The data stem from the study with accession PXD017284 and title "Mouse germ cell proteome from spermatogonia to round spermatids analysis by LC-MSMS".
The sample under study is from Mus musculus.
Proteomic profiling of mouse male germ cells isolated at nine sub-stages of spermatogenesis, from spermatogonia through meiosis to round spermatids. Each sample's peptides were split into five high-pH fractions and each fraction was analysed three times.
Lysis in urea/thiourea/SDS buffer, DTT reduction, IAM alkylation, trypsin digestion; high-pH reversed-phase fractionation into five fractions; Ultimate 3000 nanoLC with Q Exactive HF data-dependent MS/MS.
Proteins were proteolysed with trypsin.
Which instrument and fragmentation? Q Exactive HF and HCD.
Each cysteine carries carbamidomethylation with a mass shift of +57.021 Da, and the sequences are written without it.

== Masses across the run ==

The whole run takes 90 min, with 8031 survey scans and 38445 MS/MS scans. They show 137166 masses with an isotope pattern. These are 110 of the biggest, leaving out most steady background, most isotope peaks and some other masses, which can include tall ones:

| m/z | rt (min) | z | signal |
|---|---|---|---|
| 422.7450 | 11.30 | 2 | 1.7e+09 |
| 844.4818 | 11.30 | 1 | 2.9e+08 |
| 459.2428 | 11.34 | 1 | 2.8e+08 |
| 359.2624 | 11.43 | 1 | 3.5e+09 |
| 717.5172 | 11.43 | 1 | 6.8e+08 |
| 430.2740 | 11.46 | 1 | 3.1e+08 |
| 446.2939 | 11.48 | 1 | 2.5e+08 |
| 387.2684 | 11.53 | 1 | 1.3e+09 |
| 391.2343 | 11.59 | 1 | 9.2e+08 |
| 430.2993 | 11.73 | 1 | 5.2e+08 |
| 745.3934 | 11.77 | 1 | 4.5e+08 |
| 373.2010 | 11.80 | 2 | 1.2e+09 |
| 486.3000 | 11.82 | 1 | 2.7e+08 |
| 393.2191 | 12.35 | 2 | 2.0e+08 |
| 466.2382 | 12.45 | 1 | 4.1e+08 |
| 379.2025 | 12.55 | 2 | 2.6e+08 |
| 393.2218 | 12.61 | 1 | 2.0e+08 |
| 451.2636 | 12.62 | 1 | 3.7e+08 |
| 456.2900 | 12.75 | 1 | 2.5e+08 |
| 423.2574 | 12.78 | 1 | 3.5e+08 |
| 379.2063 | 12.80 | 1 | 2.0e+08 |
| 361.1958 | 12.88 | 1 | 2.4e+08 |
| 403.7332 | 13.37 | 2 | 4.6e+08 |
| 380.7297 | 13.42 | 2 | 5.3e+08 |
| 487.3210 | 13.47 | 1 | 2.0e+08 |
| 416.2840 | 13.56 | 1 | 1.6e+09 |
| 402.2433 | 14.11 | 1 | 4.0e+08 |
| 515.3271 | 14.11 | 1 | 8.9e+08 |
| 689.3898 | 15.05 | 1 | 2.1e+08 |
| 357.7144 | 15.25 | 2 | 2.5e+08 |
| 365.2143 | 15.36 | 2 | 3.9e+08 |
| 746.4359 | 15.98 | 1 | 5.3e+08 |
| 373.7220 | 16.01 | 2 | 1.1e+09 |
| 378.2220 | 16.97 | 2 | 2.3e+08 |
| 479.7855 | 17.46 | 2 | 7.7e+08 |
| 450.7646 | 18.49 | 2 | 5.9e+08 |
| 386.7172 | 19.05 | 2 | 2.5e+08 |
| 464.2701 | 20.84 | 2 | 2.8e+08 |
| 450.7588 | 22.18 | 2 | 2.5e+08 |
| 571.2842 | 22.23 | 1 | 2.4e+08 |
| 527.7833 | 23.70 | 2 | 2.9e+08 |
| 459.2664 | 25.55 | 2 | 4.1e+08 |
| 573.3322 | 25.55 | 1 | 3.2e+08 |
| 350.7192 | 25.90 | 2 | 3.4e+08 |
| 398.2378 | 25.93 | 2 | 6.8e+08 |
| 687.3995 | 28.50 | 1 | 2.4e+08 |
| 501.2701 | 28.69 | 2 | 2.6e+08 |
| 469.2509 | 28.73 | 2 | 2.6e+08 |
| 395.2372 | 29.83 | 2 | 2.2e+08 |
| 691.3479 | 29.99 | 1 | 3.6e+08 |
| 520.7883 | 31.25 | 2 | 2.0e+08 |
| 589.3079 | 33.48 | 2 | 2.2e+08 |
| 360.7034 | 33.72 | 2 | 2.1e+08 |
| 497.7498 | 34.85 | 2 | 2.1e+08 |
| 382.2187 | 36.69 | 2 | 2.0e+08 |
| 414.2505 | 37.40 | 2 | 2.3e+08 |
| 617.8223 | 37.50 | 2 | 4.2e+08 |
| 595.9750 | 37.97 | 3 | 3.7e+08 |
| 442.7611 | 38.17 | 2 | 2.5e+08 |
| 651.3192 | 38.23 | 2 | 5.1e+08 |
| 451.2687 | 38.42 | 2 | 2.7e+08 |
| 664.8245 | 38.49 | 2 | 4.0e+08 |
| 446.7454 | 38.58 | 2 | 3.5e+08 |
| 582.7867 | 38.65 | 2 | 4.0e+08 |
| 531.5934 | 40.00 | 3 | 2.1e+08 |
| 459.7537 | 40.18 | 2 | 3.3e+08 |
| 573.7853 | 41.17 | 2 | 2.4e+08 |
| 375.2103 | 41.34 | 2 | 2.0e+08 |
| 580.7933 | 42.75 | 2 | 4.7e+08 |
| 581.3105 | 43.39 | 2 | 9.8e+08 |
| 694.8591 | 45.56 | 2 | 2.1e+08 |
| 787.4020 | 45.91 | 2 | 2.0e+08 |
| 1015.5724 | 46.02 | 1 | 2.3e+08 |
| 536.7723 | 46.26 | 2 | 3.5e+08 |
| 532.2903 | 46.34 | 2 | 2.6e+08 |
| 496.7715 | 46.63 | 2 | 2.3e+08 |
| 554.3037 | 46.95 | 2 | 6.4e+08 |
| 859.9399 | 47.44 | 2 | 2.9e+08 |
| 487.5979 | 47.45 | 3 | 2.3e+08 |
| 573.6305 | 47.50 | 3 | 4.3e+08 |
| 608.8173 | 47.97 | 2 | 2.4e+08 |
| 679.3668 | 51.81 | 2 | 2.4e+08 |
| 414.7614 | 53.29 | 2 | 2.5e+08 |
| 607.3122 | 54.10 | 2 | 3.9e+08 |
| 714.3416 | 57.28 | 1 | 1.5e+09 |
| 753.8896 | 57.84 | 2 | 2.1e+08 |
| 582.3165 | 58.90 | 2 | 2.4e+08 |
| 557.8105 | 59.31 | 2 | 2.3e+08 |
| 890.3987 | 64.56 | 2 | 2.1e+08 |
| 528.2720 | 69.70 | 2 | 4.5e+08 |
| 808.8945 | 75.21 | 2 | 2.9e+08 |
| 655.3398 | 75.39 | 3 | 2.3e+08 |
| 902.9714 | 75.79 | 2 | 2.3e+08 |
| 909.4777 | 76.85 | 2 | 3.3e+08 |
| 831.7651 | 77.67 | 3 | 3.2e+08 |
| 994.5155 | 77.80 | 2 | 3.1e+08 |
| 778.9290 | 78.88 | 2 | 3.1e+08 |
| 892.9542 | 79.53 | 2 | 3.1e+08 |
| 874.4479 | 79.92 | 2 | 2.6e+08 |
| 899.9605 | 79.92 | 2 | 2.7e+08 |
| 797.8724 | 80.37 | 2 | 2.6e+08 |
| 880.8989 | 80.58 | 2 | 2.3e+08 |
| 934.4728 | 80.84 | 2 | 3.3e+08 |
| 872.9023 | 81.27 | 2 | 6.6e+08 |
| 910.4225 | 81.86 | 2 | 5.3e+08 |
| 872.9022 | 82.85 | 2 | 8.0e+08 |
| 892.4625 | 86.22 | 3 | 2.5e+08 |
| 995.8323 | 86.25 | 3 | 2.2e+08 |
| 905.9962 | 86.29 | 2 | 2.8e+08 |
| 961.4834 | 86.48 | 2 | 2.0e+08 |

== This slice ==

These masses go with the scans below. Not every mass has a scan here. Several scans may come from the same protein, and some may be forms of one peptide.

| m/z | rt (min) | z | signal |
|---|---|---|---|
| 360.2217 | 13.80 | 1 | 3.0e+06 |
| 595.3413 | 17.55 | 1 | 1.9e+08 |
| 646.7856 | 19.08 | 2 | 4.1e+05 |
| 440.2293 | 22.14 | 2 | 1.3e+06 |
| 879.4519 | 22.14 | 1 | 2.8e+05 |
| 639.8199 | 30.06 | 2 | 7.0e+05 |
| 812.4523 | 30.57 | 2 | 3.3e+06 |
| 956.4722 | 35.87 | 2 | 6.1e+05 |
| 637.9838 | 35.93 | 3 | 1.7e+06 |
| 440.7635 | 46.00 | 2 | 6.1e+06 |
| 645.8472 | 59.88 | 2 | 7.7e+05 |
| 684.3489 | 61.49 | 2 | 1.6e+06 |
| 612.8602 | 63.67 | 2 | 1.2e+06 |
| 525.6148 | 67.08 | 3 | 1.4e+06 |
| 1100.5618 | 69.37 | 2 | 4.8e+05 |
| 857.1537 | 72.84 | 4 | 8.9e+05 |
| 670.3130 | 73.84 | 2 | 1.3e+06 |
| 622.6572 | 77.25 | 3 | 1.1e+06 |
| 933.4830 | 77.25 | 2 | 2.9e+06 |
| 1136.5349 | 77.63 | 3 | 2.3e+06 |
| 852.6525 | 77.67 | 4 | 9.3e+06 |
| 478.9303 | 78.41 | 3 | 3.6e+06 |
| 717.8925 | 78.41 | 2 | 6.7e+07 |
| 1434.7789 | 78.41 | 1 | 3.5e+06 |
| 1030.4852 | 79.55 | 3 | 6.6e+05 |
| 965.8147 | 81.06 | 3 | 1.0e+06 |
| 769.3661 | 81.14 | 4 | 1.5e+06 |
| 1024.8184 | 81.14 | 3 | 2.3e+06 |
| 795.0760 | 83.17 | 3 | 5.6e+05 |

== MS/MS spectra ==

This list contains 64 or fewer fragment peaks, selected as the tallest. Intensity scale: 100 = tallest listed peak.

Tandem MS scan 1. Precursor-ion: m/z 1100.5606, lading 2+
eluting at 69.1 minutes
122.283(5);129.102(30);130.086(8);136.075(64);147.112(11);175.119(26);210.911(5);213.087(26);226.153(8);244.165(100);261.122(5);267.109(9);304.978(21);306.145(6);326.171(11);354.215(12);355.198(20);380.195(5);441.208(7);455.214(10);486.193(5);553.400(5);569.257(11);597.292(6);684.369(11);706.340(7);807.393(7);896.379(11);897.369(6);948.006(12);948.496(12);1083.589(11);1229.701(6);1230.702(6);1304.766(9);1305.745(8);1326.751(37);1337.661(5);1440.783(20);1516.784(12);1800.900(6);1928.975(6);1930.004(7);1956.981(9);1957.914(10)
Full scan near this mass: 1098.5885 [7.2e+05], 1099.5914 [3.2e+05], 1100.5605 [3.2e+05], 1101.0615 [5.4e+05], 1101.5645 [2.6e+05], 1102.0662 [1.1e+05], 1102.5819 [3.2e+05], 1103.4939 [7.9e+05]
Assigned peaks: -
Rank 1: unassigned

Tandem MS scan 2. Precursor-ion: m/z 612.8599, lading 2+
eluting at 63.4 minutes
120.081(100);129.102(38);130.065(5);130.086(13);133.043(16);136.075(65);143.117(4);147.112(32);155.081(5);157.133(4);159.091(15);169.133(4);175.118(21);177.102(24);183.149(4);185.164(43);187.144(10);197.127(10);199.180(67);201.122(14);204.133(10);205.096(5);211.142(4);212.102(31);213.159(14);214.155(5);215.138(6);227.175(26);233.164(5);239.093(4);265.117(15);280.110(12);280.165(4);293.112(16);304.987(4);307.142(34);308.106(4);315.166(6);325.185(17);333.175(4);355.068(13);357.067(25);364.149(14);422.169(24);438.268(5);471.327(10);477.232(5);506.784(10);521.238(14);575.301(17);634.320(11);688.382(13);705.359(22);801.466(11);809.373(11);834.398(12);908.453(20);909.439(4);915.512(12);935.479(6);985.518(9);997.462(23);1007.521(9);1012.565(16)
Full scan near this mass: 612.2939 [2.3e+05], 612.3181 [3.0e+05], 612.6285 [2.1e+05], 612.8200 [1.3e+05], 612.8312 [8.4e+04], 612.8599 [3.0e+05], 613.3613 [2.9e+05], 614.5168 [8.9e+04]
Assigned peaks:
147.11: y1
204.13: y2
333.18: y3
575.30: y5
688.38: y6
801.47: y7
915.51: y8
1012.57: y9
506.78: y9²⁺
213.16: b2
129.10: y1-H2O
130.09: y1-NH3
315.17: y3-H2O
185.16: a2
Rank 1: IVPNILLEQ[Deamidated]GK
Confidence in the match: 99%
Alternative assignments: nothing close
Source protein: Citrate synthase, mitochondrial (Cs, Q9CZU6)

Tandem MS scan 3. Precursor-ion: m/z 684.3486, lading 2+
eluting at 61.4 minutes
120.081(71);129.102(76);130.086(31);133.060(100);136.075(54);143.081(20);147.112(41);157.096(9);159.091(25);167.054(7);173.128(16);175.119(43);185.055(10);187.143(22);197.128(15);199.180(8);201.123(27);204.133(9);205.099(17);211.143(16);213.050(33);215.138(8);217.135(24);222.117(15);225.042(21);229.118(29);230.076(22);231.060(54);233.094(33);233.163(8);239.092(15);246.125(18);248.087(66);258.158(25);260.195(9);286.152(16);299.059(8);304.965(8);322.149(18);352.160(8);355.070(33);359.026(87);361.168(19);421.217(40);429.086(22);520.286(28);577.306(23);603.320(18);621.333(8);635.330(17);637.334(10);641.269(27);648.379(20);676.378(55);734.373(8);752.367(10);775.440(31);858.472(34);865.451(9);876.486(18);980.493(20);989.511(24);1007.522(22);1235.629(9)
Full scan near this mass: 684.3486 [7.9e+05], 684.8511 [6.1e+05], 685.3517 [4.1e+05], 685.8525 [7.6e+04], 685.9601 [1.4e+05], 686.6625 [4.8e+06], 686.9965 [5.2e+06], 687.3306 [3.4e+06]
Assigned peaks:
133.06: y1
248.09: y2
361.17: y3
143.08: b2
577.31: b6
676.38: b7
775.44: b8
876.49: b9
1007.52: b10
1235.63: b12
230.08: y2-H2O
231.06: y2-NH3
858.47: b9-H2O
989.51: b10-H2O
648.38: a7
322.15: int. PSH
421.22: int. PSHV
520.29: int. PSHVV
621.33: int. PSHVVT
Rank 1: AALPSHVVTMLDN
Confidence in the match: 98%
Alternative assignments: nothing close
Source protein: Citrate synthase, mitochondrial (Cs, Q9CZU6)

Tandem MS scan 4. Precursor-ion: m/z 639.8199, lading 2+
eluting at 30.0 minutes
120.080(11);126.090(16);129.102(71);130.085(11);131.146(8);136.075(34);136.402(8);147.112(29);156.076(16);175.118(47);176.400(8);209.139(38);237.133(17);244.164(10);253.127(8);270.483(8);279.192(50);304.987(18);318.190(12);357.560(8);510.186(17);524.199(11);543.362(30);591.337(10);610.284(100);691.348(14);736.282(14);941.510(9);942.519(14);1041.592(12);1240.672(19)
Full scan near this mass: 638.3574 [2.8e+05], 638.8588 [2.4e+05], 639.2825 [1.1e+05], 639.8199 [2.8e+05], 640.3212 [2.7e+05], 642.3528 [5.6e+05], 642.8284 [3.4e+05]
Assigned peaks: -
Rank 1: none found

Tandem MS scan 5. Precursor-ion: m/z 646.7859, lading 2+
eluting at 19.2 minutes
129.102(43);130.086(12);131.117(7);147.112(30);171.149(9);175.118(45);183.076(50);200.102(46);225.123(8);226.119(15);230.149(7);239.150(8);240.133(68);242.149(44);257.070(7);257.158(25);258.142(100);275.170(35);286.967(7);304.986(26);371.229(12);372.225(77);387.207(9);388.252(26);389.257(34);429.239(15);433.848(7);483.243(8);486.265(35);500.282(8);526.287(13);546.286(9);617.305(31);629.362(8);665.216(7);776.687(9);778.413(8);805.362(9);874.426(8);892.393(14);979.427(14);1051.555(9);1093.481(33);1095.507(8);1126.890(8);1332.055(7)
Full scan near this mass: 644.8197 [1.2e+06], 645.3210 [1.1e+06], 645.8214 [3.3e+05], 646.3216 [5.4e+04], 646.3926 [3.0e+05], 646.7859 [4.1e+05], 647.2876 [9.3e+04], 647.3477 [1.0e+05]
Assigned peaks:
147.11: y1
275.17: y2
372.23: y3
429.24: y4
486.27: y5
617.31: y6
805.36: y8
892.39: y9
979.43: y10
1093.48: y11
200.10: b2
129.10: y1-H2O
130.09: y1-NH3
257.16: y2-H2O
258.14: y2-NH3
183.08: b2-NH3
226.12: int. PQ
Rank 1: AQNSSGMMGGPQK
Confidence in the match: 99%
Alternative assignments: nothing close
Source protein: B-cell CLL/lymphoma 9-like protein (Bcl9l, Q67FY2)

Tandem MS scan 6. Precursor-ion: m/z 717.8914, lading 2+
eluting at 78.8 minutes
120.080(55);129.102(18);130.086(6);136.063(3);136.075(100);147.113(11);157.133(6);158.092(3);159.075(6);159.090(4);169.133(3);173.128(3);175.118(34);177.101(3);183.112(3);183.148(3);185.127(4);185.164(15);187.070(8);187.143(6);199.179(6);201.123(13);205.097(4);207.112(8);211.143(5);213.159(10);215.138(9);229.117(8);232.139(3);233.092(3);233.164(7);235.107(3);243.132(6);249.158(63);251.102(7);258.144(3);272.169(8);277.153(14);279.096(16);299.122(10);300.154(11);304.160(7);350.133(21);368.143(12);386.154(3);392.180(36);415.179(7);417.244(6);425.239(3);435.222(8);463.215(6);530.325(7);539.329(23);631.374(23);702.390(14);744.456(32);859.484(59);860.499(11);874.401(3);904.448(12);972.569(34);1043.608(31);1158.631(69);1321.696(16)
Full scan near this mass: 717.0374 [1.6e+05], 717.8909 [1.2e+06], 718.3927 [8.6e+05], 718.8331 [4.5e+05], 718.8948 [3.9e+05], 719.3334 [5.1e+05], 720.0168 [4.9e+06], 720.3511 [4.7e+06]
Assigned peaks:
175.12: y1
304.16: y2
417.24: y3
530.33: y4
631.37: y5
744.46: y6
859.48: y7
972.57: y8
1043.61: y9
1158.63: y10
1321.70: y11
277.15: b2
392.18: b3
463.22: b4
158.09: y1-NH3
249.16: a2
435.22: a4
157.13: int. AL-CO
159.08: int. DA-CO
185.13: int. AL
187.07: int. DA
187.14: int. IT-CO
201.12: int. LD-CO
215.14: int. IT
229.12: int. LD
243.13: int. IE
251.10: int. YD-CO
279.10: int. YD
300.15: int. DAL
350.13: int. YDA
415.18: int. DALD
136.08: imm(Y)
Rank 1: IYDALDITLIER
Confidence in the match: 99%
Alternative assignments: nothing close
Source protein: Arginine--tRNA ligase, cytoplasmic (Rars1, Q9D0I9)

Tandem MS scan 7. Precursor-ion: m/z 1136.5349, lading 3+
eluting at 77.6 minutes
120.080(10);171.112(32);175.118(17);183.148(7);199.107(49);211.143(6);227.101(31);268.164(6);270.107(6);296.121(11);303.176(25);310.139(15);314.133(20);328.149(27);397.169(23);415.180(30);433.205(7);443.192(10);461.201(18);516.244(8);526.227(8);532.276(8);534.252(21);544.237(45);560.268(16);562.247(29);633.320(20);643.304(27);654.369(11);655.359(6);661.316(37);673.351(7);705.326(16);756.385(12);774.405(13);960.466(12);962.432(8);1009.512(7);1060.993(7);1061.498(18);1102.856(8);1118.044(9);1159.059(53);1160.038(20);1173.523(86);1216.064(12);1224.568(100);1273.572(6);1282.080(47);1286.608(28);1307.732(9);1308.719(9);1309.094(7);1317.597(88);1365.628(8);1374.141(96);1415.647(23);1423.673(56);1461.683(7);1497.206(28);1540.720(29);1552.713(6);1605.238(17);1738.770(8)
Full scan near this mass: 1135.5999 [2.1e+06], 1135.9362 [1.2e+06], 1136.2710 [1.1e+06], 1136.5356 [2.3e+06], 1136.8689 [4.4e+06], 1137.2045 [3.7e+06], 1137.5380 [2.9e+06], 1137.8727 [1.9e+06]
Assigned peaks:
175.12: y1
303.18: y2
705.33: y5
962.43: y7
1173.52: y9
1286.61: y10
1415.65: y11
1552.71: y12
1738.77: y13
1060.99: y16²⁺
1159.06: y18²⁺
1224.57: y19²⁺
1282.08: y20²⁺
1317.60: y21²⁺
1374.14: y22²⁺
1423.67: y23²⁺
1497.21: y24²⁺
1540.72: y25²⁺
1605.24: y26²⁺
1102.86: y27³⁺
199.11: b2
328.15: b3
415.18: b4
562.25: b5
661.32: b6
774.41: b7
960.47: b9
1061.50: b18²⁺
1118.04: b19²⁺
1216.06: y19-NH3²⁺
1273.57: y20-NH3²⁺
1309.09: y21-NH3²⁺
1365.63: y22-NH3²⁺
310.14: b3-H2O
397.17: b4-H2O
544.24: b5-H2O
643.30: b6-H2O
756.39: b7-H2O
171.11: a2
534.25: a5
633.32: a6
183.15: int. LP-CO
211.14: int. LP
227.10: int. PE
296.12: int. PES-H2O
314.13: int. PES
443.19: int. DMPV
461.20: int. PESF
560.27: int. PESFV
673.35: int. PESFVL
120.08: imm(F)
Rank 1: TPESFVLADMPVRPEWHELPNQEWSEQR
Confidence in the match: 99%
Alternative assignments: nothing close
Source protein: Tyrosine-protein phosphatase non-receptor type 12 (Ptpn12, P35831)

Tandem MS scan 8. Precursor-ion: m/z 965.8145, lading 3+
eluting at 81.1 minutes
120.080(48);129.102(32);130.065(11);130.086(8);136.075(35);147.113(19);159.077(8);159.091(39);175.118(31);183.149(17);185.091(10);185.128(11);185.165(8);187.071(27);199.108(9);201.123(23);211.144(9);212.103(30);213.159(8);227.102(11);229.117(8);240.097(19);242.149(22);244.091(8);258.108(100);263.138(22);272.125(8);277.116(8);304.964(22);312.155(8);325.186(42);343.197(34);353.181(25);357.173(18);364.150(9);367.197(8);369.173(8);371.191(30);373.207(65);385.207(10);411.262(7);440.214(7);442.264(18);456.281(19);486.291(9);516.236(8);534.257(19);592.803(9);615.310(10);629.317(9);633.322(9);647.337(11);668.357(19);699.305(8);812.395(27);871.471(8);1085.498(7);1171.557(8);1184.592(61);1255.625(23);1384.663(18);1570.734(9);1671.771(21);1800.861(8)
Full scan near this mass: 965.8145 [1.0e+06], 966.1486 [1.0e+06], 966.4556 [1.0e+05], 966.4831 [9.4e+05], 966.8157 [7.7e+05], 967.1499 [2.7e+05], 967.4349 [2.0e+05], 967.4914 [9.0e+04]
Assigned peaks:
147.11: y1
373.21: y3
486.29: y4
871.47: y7
1184.59: y10
592.80: y10²⁺
1255.63: y11
1384.66: y12
1570.73: y13
1671.77: y14
1800.86: y15
187.07: b2
258.11: b3
371.19: b4
129.10: y1-H2O
130.09: y1-NH3
240.10: b3-H2O
353.18: b4-H2O
159.08: a2
343.20: a4
183.15: int. LP-CO
185.09: int. SP
185.13: int. AL
185.17: int. LV-CO
199.11: int. PT
201.12: int. SL
211.14: int. LP
213.16: int. LV
227.10: int. PE
242.15: int. LQ
272.13: int. SPS
364.15: int. DTF
385.21: int. SPSL
411.26: int. PSLL
442.26: int. SLLQ
668.36: int. PSLLQE
699.31: int. PTDTFH
120.08: imm(F)
159.09: imm(W)
Rank 1: EGALVSPSLLQETWEAPTDTFHLPEK
Confidence in the match: 99%
Alternative assignments: nothing close
Source protein: piRNA biogenesis protein EXD1 (Exd1, Q8CDF7)

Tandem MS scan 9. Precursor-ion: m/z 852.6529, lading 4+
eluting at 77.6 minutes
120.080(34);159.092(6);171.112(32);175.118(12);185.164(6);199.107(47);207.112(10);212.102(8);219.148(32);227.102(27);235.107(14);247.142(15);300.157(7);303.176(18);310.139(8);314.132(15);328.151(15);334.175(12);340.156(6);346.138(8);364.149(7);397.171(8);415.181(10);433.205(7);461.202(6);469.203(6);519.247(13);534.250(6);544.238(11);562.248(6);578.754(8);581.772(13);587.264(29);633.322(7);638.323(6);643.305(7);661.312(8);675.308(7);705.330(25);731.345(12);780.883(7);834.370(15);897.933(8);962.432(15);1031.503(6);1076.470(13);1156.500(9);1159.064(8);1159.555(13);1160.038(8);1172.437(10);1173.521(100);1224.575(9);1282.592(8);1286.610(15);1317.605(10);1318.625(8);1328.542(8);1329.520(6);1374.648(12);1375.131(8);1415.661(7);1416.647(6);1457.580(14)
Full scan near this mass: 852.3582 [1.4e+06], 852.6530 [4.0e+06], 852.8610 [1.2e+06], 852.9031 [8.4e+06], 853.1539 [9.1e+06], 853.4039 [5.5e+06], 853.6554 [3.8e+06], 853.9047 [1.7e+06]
Same neutral mass as scan 7, in a different charge state and at about the same time. Recurring here: scan 7's y5, y7, y9, y10, y11, y18²⁺, y19²⁺ and y21²⁺.
Assigned peaks:
175.12: y1
303.18: y2
519.25: y4
705.33: y5
834.37: y6
962.43: y7
1076.47: y8
1173.52: y9
587.26: y9²⁺
1286.61: y10
1415.66: y11
1159.06: y18²⁺
1224.58: y19²⁺
1317.61: y21²⁺
199.11: b2
328.15: b3
415.18: b4
562.25: b5
661.31: b6
1156.50: y9-NH3
578.75: y9-NH3²⁺
310.14: b3-H2O
397.17: b4-H2O
544.24: b5-H2O
643.31: b6-H2O
171.11: a2
300.16: a3
534.25: a5
633.32: a6
207.11: int. SF-CO
212.10: int. PN
219.15: int. FV-CO
227.10: int. PE
235.11: int. SF
247.14: int. FV
314.13: int. PES
334.18: int. SFV
346.14: int. ESF-H2O
364.15: int. ESF
461.20: int. PESF
469.20: int. PNQE
120.08: imm(F)
159.09: imm(W)
Rank 1: TPESFVLADMPVRPEWHELPNQEWSEQR
Confidence in the match: 99%
Alternative assignments: nothing close
Source protein: Tyrosine-protein phosphatase non-receptor type 12 (Ptpn12, P35831)

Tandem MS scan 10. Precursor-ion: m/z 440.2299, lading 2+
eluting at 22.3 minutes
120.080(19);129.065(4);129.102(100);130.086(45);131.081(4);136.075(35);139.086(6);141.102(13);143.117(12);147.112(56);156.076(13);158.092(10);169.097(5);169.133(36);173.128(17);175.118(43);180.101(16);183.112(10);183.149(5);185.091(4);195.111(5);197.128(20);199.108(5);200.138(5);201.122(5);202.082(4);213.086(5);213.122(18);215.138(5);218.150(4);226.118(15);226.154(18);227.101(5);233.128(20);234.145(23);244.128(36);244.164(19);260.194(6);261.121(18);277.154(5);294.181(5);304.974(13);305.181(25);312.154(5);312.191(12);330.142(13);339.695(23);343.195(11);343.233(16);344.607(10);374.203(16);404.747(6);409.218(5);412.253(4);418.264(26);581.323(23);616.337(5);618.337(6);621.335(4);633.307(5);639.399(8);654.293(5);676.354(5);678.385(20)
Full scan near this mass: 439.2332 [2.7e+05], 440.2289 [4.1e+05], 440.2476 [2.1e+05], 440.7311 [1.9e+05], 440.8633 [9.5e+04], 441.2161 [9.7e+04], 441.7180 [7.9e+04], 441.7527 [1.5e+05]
Assigned peaks:
147.11: y1
234.15: y2
305.18: y3
418.26: y4
581.32: y5
678.39: y6
339.70: y6²⁺
202.08: b3
129.10: y1-H2O
130.09: y1-NH3
201.12: y4-NH3²⁺
374.20: y7-H2O²⁺
136.08: imm(Y)
Rank 1: GGSPYLASK
Confidence in the match: 99%
Alternative assignments: nothing close
Source protein: DnaJ homolog subfamily C member 15 (Dnajc15, Q78YY6)

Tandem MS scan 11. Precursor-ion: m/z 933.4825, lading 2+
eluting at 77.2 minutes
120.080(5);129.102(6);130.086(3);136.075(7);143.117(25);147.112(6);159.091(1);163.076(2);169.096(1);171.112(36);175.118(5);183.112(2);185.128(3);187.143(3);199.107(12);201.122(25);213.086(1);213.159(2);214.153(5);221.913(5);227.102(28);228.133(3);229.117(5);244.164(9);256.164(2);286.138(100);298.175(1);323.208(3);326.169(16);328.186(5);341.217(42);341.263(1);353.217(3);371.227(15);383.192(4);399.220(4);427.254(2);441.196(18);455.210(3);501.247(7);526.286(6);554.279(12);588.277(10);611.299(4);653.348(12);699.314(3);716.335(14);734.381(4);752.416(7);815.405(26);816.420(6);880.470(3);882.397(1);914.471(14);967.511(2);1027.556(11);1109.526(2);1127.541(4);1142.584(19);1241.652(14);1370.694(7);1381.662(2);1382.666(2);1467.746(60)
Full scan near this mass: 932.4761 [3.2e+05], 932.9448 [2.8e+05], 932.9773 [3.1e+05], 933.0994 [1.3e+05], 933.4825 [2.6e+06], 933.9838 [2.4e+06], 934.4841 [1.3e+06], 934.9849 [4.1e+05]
Assigned peaks:
147.11: y1
244.16: y2
341.22: y3
501.25: y4
588.28: y5
716.34: y6
815.41: y7
914.47: y8
1027.56: y9
1142.58: y10
1241.65: y11
1370.69: y12
1467.75: y13
734.38: y13²⁺
171.11: b2
286.14: b3
399.22: b4
129.10: y1-H2O
130.09: y1-NH3
323.21: y3-H2O
699.31: y6-NH3
143.12: a2
371.23: a4
199.11: int. PE-CO
201.12: int. LD-CO
213.16: int. LV
227.10: int. PE
228.13: int. VQ
229.12: int. LD
326.17: int. DIP
328.19: int. VDL
427.25: int. VDLV
441.20: int. PEVD
455.21: int. DIPE
554.28: int. PEVDL
653.35: int. PEVDLV
Rank 1: GLDIPEVDLVVQSCPPK
Confidence in the match: 99%
Alternative assignments: nothing close
Source protein: Nucleolar RNA helicase 2 (Ddx21, Q9JIK5)

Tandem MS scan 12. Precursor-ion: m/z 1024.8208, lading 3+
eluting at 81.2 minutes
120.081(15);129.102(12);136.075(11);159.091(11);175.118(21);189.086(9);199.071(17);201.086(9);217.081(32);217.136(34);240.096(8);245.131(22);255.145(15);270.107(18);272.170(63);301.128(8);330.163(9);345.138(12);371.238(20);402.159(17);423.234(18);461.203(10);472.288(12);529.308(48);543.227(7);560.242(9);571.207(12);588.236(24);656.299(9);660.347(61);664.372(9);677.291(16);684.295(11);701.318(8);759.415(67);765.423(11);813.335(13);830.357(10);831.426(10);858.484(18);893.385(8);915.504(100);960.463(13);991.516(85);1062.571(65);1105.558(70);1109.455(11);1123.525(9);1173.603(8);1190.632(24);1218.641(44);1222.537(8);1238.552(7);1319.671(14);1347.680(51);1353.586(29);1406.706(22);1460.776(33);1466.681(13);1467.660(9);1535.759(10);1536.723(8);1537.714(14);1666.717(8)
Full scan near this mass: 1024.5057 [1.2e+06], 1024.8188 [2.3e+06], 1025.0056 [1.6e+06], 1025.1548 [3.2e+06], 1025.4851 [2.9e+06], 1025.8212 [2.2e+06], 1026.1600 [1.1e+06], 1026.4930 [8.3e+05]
Assigned peaks:
175.12: y1
272.17: y2
371.24: y3
472.29: y4
529.31: y5
660.35: y6
759.42: y7
858.48: y8
915.50: y9
1062.57: y10
1190.63: y11
1319.67: y12
1406.71: y13
1535.76: y14
245.13: b2
461.20: b4
831.43: b7
960.46: b8
1123.53: b9
1238.55: b10
1353.59: b11
677.29: b11²⁺
1466.68: b12
1537.71: b13
255.15: y2-NH3
1173.60: y11-NH3
217.14: a2
1536.72: prec²⁺
189.09: int. SE-CO
199.07: int. SE-H2O
201.09: int. AE
217.08: int. SE
330.16: int. LSE
345.14: int. SEQ
120.08: imm(F)
136.08: imm(Y)
Rank 1: MLSELKEEYDDLAESEQFGVVMGTVPR
Confidence in the match: 99%
Alternative assignments: nothing close
Source protein: Protein diaphanous homolog 1 (Diaph1, O08808)

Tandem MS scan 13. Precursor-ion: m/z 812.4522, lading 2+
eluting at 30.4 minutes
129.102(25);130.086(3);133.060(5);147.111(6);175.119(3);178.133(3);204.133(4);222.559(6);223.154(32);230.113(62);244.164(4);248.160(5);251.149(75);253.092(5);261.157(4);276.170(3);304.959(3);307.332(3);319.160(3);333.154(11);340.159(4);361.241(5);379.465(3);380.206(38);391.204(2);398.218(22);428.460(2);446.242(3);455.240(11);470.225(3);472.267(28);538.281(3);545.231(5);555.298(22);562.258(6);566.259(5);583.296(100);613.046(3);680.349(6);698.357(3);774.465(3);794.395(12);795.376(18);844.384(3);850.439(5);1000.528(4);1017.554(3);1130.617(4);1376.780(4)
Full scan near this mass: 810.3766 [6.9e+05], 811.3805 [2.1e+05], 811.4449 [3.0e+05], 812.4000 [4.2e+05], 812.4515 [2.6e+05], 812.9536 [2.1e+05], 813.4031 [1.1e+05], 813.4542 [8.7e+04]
Assigned peaks:
147.11: y1
248.16: y2
361.24: y3
774.47: y7
1017.55: y9
850.44: b7
1376.78: b12
129.10: y1-H2O
130.09: y1-NH3
1000.53: y9-NH3
1130.62: b10-H2O
Rank 1: IKDHLQN[Deamidated]GKLDLTK
Confidence in the match: 80%
Alternative assignments: nothing close
Source protein: Nucleolar RNA helicase 2 (Ddx21, Q9JIK5), if the peptide is right

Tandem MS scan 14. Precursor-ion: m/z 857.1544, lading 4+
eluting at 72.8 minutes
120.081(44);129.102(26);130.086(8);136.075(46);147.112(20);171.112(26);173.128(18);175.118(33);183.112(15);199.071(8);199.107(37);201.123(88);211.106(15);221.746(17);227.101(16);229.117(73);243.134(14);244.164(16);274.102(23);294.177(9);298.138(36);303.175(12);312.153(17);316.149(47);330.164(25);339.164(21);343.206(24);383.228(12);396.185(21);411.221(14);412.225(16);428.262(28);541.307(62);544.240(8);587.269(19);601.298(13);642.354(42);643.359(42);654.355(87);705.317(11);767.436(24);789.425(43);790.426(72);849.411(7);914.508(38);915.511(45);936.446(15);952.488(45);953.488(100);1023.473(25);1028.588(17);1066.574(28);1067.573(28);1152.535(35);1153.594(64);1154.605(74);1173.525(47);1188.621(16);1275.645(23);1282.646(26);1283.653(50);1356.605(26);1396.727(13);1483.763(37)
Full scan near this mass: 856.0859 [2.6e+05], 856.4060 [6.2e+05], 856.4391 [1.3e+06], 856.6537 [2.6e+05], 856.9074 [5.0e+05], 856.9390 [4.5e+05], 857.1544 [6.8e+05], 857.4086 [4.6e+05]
Assigned peaks:
175.12: y1
303.18: y2
705.32: y5
1173.53: y9
587.27: y9²⁺
199.11: b2
936.45: b16²⁺
544.24: b5-H2O
171.11: a2
120.08: imm(F)
Rank 1: TPESFVLADM[Oxidation]PVRPEWHELPNQEWSEQR with an M+2 precursor
Confidence in the match: 55%
Alternative assignments: nothing close
Source protein: Tyrosine-protein phosphatase non-receptor type 12 (Ptpn12, P35831), if the peptide is right

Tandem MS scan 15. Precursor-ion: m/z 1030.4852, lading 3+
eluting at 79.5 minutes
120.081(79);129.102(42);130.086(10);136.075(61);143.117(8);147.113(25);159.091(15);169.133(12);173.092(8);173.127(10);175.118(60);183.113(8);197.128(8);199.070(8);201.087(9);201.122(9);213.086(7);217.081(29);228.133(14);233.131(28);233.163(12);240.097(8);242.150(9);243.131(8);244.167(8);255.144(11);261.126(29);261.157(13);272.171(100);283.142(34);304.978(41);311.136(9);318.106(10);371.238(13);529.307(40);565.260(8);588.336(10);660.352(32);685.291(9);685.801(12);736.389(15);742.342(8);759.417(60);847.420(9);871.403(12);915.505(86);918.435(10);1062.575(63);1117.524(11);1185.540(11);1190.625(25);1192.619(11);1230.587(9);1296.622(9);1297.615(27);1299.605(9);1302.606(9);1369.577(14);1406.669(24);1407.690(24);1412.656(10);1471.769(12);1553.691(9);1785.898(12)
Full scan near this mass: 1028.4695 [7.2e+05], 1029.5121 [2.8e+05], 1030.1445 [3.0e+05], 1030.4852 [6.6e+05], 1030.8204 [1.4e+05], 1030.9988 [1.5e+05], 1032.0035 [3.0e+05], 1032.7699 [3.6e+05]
Assigned peaks:
175.12: y1
272.17: y2
371.24: y3
529.31: y5
660.35: y6
759.42: y7
915.51: y9
1062.58: y10
1190.63: y11
261.13: b2
847.42: b7
1369.58: b11
685.29: b11²⁺
1553.69: b13
255.14: y2-NH3
228.13: y4-NH3²⁺
1297.62: y23-H2O²⁺
197.13: b2-CH4SO
233.13: a2
173.09: int. AE-CO
173.13: int. LS-CO
183.11: int. LS-H2O
199.07: int. SE-H2O
201.09: int. AE
201.12: int. LS
217.08: int. SE
243.13: int. EL
120.08: imm(F)
136.08: imm(Y)
Rank 1: M[Oxidation]LSELKEEYDDLAESEQFGVVMGTVPR with an M+1 precursor
Confidence in the match: 99%
Alternative assignments: nothing close
Source protein: Protein diaphanous homolog 1 (Diaph1, O08808)

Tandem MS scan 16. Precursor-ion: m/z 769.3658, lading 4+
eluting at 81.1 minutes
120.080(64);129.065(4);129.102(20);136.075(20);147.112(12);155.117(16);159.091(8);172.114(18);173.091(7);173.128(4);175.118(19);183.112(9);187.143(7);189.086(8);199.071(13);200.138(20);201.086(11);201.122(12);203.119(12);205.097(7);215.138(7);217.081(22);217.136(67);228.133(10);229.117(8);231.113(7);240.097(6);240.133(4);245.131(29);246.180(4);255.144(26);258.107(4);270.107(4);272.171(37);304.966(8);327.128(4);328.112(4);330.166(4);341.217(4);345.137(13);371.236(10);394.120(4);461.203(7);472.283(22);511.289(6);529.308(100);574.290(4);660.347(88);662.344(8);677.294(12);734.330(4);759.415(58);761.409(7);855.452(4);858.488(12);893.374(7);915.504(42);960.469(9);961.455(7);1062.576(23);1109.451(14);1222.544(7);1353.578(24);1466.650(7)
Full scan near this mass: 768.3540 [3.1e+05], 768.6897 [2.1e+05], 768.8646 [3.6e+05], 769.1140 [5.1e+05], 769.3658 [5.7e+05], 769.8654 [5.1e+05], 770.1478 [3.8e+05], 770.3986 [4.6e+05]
Assigned peaks:
175.12: y1
272.17: y2
371.24: y3
472.28: y4
529.31: y5
660.35: y6
759.42: y7
858.49: y8
915.50: y9
1062.58: y10
245.13: b2
461.20: b4
574.29: b5
960.47: b8
1353.58: b11
677.29: b11²⁺
1466.65: b12
255.14: y2-NH3
228.13: y4-NH3²⁺
217.14: a2
173.09: int. AE-CO
173.13: int. LS-CO
183.11: int. LS-H2O
189.09: int. SE-CO
199.07: int. SE-H2O
201.09: int. AE
201.12: int. LS
203.12: int. VM-CO
205.10: int. FG
217.08: int. SE
229.12: int. DL
231.11: int. VM
240.10: int. EQ-H2O
258.11: int. EQ
327.13: int. SEQ-H2O
330.17: int. LSE
345.14: int. SEQ
394.12: int. YDD
120.08: imm(F)
136.08: imm(Y)
Rank 1: MLSELKEEYDDLAESEQFGVVMGTVPR with an M+2 precursor
Confidence in the match: 99%
Alternative assignments: nothing close
Source protein: Protein diaphanous homolog 1 (Diaph1, O08808)

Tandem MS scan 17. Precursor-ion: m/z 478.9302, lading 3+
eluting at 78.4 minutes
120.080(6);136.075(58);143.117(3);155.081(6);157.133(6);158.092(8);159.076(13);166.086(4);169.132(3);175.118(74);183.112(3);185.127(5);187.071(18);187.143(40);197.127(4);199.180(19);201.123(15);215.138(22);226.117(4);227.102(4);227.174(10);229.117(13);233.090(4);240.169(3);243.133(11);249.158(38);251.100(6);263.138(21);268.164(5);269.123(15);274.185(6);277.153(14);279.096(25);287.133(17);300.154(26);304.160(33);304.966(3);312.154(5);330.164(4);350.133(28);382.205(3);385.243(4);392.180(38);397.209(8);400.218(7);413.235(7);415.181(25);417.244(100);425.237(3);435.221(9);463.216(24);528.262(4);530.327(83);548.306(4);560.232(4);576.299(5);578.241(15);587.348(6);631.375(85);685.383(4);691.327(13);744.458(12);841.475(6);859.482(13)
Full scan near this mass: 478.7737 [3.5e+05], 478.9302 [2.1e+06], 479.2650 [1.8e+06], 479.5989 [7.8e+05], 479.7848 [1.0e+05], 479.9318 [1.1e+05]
The same neutral mass as scan 6, in a different charge state and at about the same time. Recurring here: scan 6's b4, y1, y2, y3, y4, y5, y6 and y7.
Assigned peaks:
175.12: y1
304.16: y2
417.24: y3
530.33: y4
631.38: y5
744.46: y6
859.48: y7
277.15: b2
392.18: b3
463.22: b4
576.30: b5
691.33: b6
158.09: y1-NH3
287.13: y2-NH3
400.22: y3-NH3
841.48: y7-H2O
249.16: a2
435.22: a4
548.31: a5
157.13: int. AL-CO
159.08: int. DA-CO
185.13: int. AL
187.07: int. DA
187.14: int. IT-CO
197.13: int. IT-H2O
199.18: int. LI-CO
201.12: int. LD-CO
215.14: int. IT
227.17: int. LI
229.12: int. LD
243.13: int. IE
251.10: int. YD-CO
279.10: int. YD
300.15: int. DAL
312.15: int. DIT-H2O
330.16: int. DIT
350.13: int. YDA
413.24: int. ALDI
415.18: int. DALD
136.08: imm(Y)
Rank 1: IYDALDITLIER
Confidence in the match: 99%
Alternative assignments: nothing close
Source protein: Arginine--tRNA ligase, cytoplasmic (Rars1, Q9D0I9)

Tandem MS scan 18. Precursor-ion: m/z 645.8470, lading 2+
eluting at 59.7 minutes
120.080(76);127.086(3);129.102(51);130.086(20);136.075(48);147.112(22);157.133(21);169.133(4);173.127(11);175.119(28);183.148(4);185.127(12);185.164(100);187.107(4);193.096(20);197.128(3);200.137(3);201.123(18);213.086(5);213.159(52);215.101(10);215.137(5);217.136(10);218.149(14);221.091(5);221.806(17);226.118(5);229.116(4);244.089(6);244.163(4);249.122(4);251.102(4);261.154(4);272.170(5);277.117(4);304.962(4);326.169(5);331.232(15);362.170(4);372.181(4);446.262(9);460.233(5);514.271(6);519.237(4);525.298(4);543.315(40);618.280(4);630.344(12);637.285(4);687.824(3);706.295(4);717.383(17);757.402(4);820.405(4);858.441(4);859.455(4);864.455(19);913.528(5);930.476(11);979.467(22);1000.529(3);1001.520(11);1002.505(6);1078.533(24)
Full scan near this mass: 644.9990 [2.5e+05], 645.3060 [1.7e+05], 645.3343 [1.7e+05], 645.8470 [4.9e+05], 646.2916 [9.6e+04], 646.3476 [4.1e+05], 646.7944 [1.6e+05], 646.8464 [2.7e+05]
Assigned peaks:
147.11: y1
218.15: y2
331.23: y3
446.26: y4
543.32: y5
630.34: y6
717.38: y7
864.46: y8
979.47: y9
1078.53: y10
213.16: b2
129.10: y1-H2O
130.09: y1-NH3
200.14: y2-H2O
201.12: y2-NH3
185.16: a2
157.13: int. IA-CO
185.13: int. IA
187.11: int. VD-CO
213.09: int. PN[Deamidated]
215.10: int. VD
229.12: int. N[Deamidated]I
326.17: int. PN[Deamidated]I
362.17: int. VDF
120.08: imm(F)
Rank 1: VIVDFSSPN[Deamidated]IAK
Confidence in the match: 99%
Alternative assignments: nothing close
Source protein: Arginine--tRNA ligase, cytoplasmic (Rars1, Q9D0I9)

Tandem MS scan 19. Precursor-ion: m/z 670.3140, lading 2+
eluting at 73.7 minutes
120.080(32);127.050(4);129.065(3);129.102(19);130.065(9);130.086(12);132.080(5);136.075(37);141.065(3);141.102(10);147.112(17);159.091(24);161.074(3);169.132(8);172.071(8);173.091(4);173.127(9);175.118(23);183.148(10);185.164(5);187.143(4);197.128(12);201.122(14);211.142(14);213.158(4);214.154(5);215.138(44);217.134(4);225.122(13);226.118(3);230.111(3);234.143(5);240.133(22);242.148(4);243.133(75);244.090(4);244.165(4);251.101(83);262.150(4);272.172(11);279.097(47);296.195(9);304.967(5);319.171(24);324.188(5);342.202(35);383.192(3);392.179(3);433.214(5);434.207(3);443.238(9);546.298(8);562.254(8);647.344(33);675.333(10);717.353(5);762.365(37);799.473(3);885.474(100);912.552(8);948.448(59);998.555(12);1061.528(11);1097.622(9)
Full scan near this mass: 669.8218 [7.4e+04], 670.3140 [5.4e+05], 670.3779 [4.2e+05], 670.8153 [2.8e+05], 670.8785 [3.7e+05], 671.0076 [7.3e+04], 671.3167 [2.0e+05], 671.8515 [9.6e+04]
Assigned peaks:
175.12: y1
319.17: y3
433.21: y4
546.30: y5
647.34: y6
762.37: y7
948.45: y8
1061.53: y9
279.10: b2
392.18: b3
251.10: a2
136.08: imm(Y)
159.09: imm(W)
Rank 1: DYIWN[Deamidated]TLNSGR
Confidence in the match: 99%
Alternative assignments: nothing close
Source protein: Citrate synthase, mitochondrial (Cs, Q9CZU6)

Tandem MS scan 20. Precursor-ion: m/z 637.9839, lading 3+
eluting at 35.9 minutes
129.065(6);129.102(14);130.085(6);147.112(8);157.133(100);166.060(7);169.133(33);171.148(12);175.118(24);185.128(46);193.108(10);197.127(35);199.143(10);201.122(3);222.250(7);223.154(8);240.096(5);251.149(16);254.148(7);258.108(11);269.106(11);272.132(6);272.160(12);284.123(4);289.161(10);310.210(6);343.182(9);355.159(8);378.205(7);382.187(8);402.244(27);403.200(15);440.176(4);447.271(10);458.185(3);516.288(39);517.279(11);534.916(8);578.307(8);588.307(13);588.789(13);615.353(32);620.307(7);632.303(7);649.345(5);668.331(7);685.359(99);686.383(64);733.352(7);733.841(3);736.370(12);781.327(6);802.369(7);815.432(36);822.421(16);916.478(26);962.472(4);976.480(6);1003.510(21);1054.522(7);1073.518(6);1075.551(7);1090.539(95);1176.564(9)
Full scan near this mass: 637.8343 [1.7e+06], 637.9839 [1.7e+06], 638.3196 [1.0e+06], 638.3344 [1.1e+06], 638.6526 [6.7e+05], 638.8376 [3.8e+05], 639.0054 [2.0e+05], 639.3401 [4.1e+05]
Assigned peaks:
175.12: y1
289.16: y2
402.24: y3
588.31: y5
685.36: y6
343.18: y6²⁺
822.42: y7
1176.56: y10
588.79: y10²⁺
632.30: y11²⁺
733.35: y13²⁺
534.92: y14³⁺
197.13: b2
310.21: b3
447.27: b4
578.31: b5
649.35: b6
736.37: b7
962.47: b9
1090.54: b10
272.13: y2-NH3
668.33: y6-NH3
403.20: y7-NH3²⁺
169.13: a2
223.15: int. LH-CO
240.10: int. EQ-H2O
251.15: int. LH
258.11: int. EQ
269.11: int. HM
284.12: int. PAD
355.16: int. PEQ
382.19: int. LHM
Rank 1: PVLHMASPEQHPADLNR
Confidence in the match: 99%
Alternative assignments: nothing close
Source protein: Tyrosine-protein phosphatase non-receptor type 12 (Ptpn12, P35831)

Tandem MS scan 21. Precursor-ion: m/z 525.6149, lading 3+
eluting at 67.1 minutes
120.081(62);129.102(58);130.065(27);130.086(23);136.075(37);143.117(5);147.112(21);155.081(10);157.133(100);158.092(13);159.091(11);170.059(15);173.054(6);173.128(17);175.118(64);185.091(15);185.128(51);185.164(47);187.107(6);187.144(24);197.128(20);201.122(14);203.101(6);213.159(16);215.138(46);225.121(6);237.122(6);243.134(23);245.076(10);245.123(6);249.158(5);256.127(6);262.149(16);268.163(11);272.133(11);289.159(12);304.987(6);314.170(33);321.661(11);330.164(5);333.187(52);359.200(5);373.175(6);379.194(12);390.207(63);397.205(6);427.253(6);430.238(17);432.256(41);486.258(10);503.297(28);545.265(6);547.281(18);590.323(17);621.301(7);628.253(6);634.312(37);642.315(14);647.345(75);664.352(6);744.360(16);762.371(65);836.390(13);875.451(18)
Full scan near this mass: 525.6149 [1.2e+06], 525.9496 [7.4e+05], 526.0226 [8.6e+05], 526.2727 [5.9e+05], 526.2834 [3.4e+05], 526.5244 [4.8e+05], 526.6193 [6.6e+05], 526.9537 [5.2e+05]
Assigned peaks:
175.12: y1
289.16: y2
390.21: y3
503.30: y4
590.32: y5
647.35: y6
762.37: y7
875.45: y8
185.13: b2
314.17: b3
427.25: b4
158.09: y1-NH3
272.13: y2-NH3
744.36: y7-H2O
373.18: y7-NH3²⁺
157.13: a2
173.05: int. DG
173.13: int. SL-CO
185.09: int. TT-H2O
187.14: int. TL-CO
197.13: int. TL-H2O
201.12: int. SL
203.10: int. TT
215.14: int. TL
225.12: int. IE-H2O
243.13: int. IE
330.16: int. TLD
Rank 1: AIELATTLDGSLTNR
Confidence in the match: 99%
Alternative assignments: nothing close
Source protein: N-alpha-acetyltransferase 15, NatA auxiliary subunit (Naa15, Q80UM3)

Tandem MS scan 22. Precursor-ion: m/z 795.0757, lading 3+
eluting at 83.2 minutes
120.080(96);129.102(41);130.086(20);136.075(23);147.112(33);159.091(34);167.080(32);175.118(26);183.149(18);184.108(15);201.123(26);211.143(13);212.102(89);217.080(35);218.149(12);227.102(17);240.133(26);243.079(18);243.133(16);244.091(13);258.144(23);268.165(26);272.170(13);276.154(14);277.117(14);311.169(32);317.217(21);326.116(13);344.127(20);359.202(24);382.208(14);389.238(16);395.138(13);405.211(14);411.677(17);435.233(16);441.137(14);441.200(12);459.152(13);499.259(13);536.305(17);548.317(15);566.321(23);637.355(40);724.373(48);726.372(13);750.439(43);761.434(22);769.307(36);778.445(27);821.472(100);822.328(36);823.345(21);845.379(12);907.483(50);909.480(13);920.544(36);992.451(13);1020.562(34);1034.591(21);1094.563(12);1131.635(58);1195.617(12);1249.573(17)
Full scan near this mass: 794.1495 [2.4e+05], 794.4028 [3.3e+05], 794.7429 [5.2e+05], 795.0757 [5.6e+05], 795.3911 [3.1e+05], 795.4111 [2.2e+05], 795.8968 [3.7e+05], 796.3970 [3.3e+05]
Assigned peaks:
147.11: y1
218.15: y2
317.22: y3
778.45: y7
907.48: y8
1020.56: y9
258.14: b2
405.21: b3
1249.57: b10
129.10: y1-H2O
130.09: y1-NH3
201.12: y2-NH3
240.13: b2-H2O
120.08: imm(F)
Rank 1: EKFPEVDQFEIIESFNIVAK with an M+1 precursor
Confidence in the match: 90%
Alternative assignments: nothing close
Source protein: Polyribonucleotide nucleotidyltransferase 1, mitochondrial (Pnpt1, Q8K1R3)

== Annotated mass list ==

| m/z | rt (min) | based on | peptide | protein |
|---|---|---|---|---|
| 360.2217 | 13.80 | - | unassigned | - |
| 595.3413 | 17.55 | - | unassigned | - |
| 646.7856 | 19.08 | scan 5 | AQNSSGMMGGPQK | Bcl9l |
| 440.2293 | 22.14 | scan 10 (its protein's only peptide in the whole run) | GGSPYLASK | Dnajc15 (rests on one peptide) |
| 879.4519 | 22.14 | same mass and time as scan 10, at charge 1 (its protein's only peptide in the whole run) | GGSPYLASK | Dnajc15 (rests on one peptide) |
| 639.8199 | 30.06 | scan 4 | unassigned | - |
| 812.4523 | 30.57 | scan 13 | IKDHLQN[Deamidated]GKLDLTK (uncertain) | Ddx21, if the peptide is right |
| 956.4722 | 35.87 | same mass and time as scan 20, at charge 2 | PVLHMASPEQHPADLNR | Ptpn12 |
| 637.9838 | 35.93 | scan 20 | PVLHMASPEQHPADLNR | Ptpn12 |
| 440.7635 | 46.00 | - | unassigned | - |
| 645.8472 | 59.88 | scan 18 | VIVDFSSPN[Deamidated]IAK | Rars1 |
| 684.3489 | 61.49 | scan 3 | AALPSHVVTMLDN | Cs |
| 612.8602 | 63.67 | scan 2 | IVPNILLEQ[Deamidated]GK | Cs |
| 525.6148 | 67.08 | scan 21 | AIELATTLDGSLTNR | Naa15 |
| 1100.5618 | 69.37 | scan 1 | unassigned | - |
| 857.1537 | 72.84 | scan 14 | TPESFVLADM[Oxidation]PVRPEWHELPNQEWSEQR with an M+2 precursor (uncertain) | Ptpn12, if the peptide is right |
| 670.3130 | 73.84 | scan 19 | DYIWN[Deamidated]TLNSGR | Cs |
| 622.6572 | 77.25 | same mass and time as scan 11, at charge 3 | GLDIPEVDLVVQSCPPK | Ddx21 |
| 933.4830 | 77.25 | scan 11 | GLDIPEVDLVVQSCPPK | Ddx21 |
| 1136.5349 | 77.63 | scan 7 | TPESFVLADMPVRPEWHELPNQEWSEQR | Ptpn12 |
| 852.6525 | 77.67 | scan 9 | TPESFVLADMPVRPEWHELPNQEWSEQR | Ptpn12 |
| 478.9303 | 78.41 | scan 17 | IYDALDITLIER | Rars1 |
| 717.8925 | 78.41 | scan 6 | IYDALDITLIER | Rars1 |
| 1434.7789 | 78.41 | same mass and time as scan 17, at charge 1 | IYDALDITLIER | Rars1 |
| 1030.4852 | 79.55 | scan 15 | M[Oxidation]LSELKEEYDDLAESEQFGVVMGTVPR with an M+1 precursor | Diaph1 |
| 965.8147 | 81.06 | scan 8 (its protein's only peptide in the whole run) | EGALVSPSLLQETWEAPTDTFHLPEK | Exd1 (rests on one peptide) |
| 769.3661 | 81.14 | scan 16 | MLSELKEEYDDLAESEQFGVVMGTVPR with an M+2 precursor | Diaph1 |
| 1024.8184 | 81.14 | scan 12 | MLSELKEEYDDLAESEQFGVVMGTVPR | Diaph1 |
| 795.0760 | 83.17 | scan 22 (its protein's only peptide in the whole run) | EKFPEVDQFEIIESFNIVAK with an M+1 precursor | Pnpt1 (rests on one peptide) |

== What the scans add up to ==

- Scans 2, 3 and 19: 3 peptides of Citrate synthase, mitochondrial (Cs, Q9CZU6). These scans cover residues 145-157, 330-340 and 383-393 of its 464 residues.
- Scans 6, 17 and 18: 2 peptides of Arginine--tRNA ligase, cytoplasmic (Rars1, Q9D0I9). These scans cover residues 194-205 and 322-333 of its 660 residues.
- Scans 7, 9 and 20: 2 peptides of Tyrosine-protein phosphatase non-receptor type 12 (Ptpn12, P35831). These scans cover residues 390-406 and 681-708 of its 775 residues. Scan 14 may belong here too.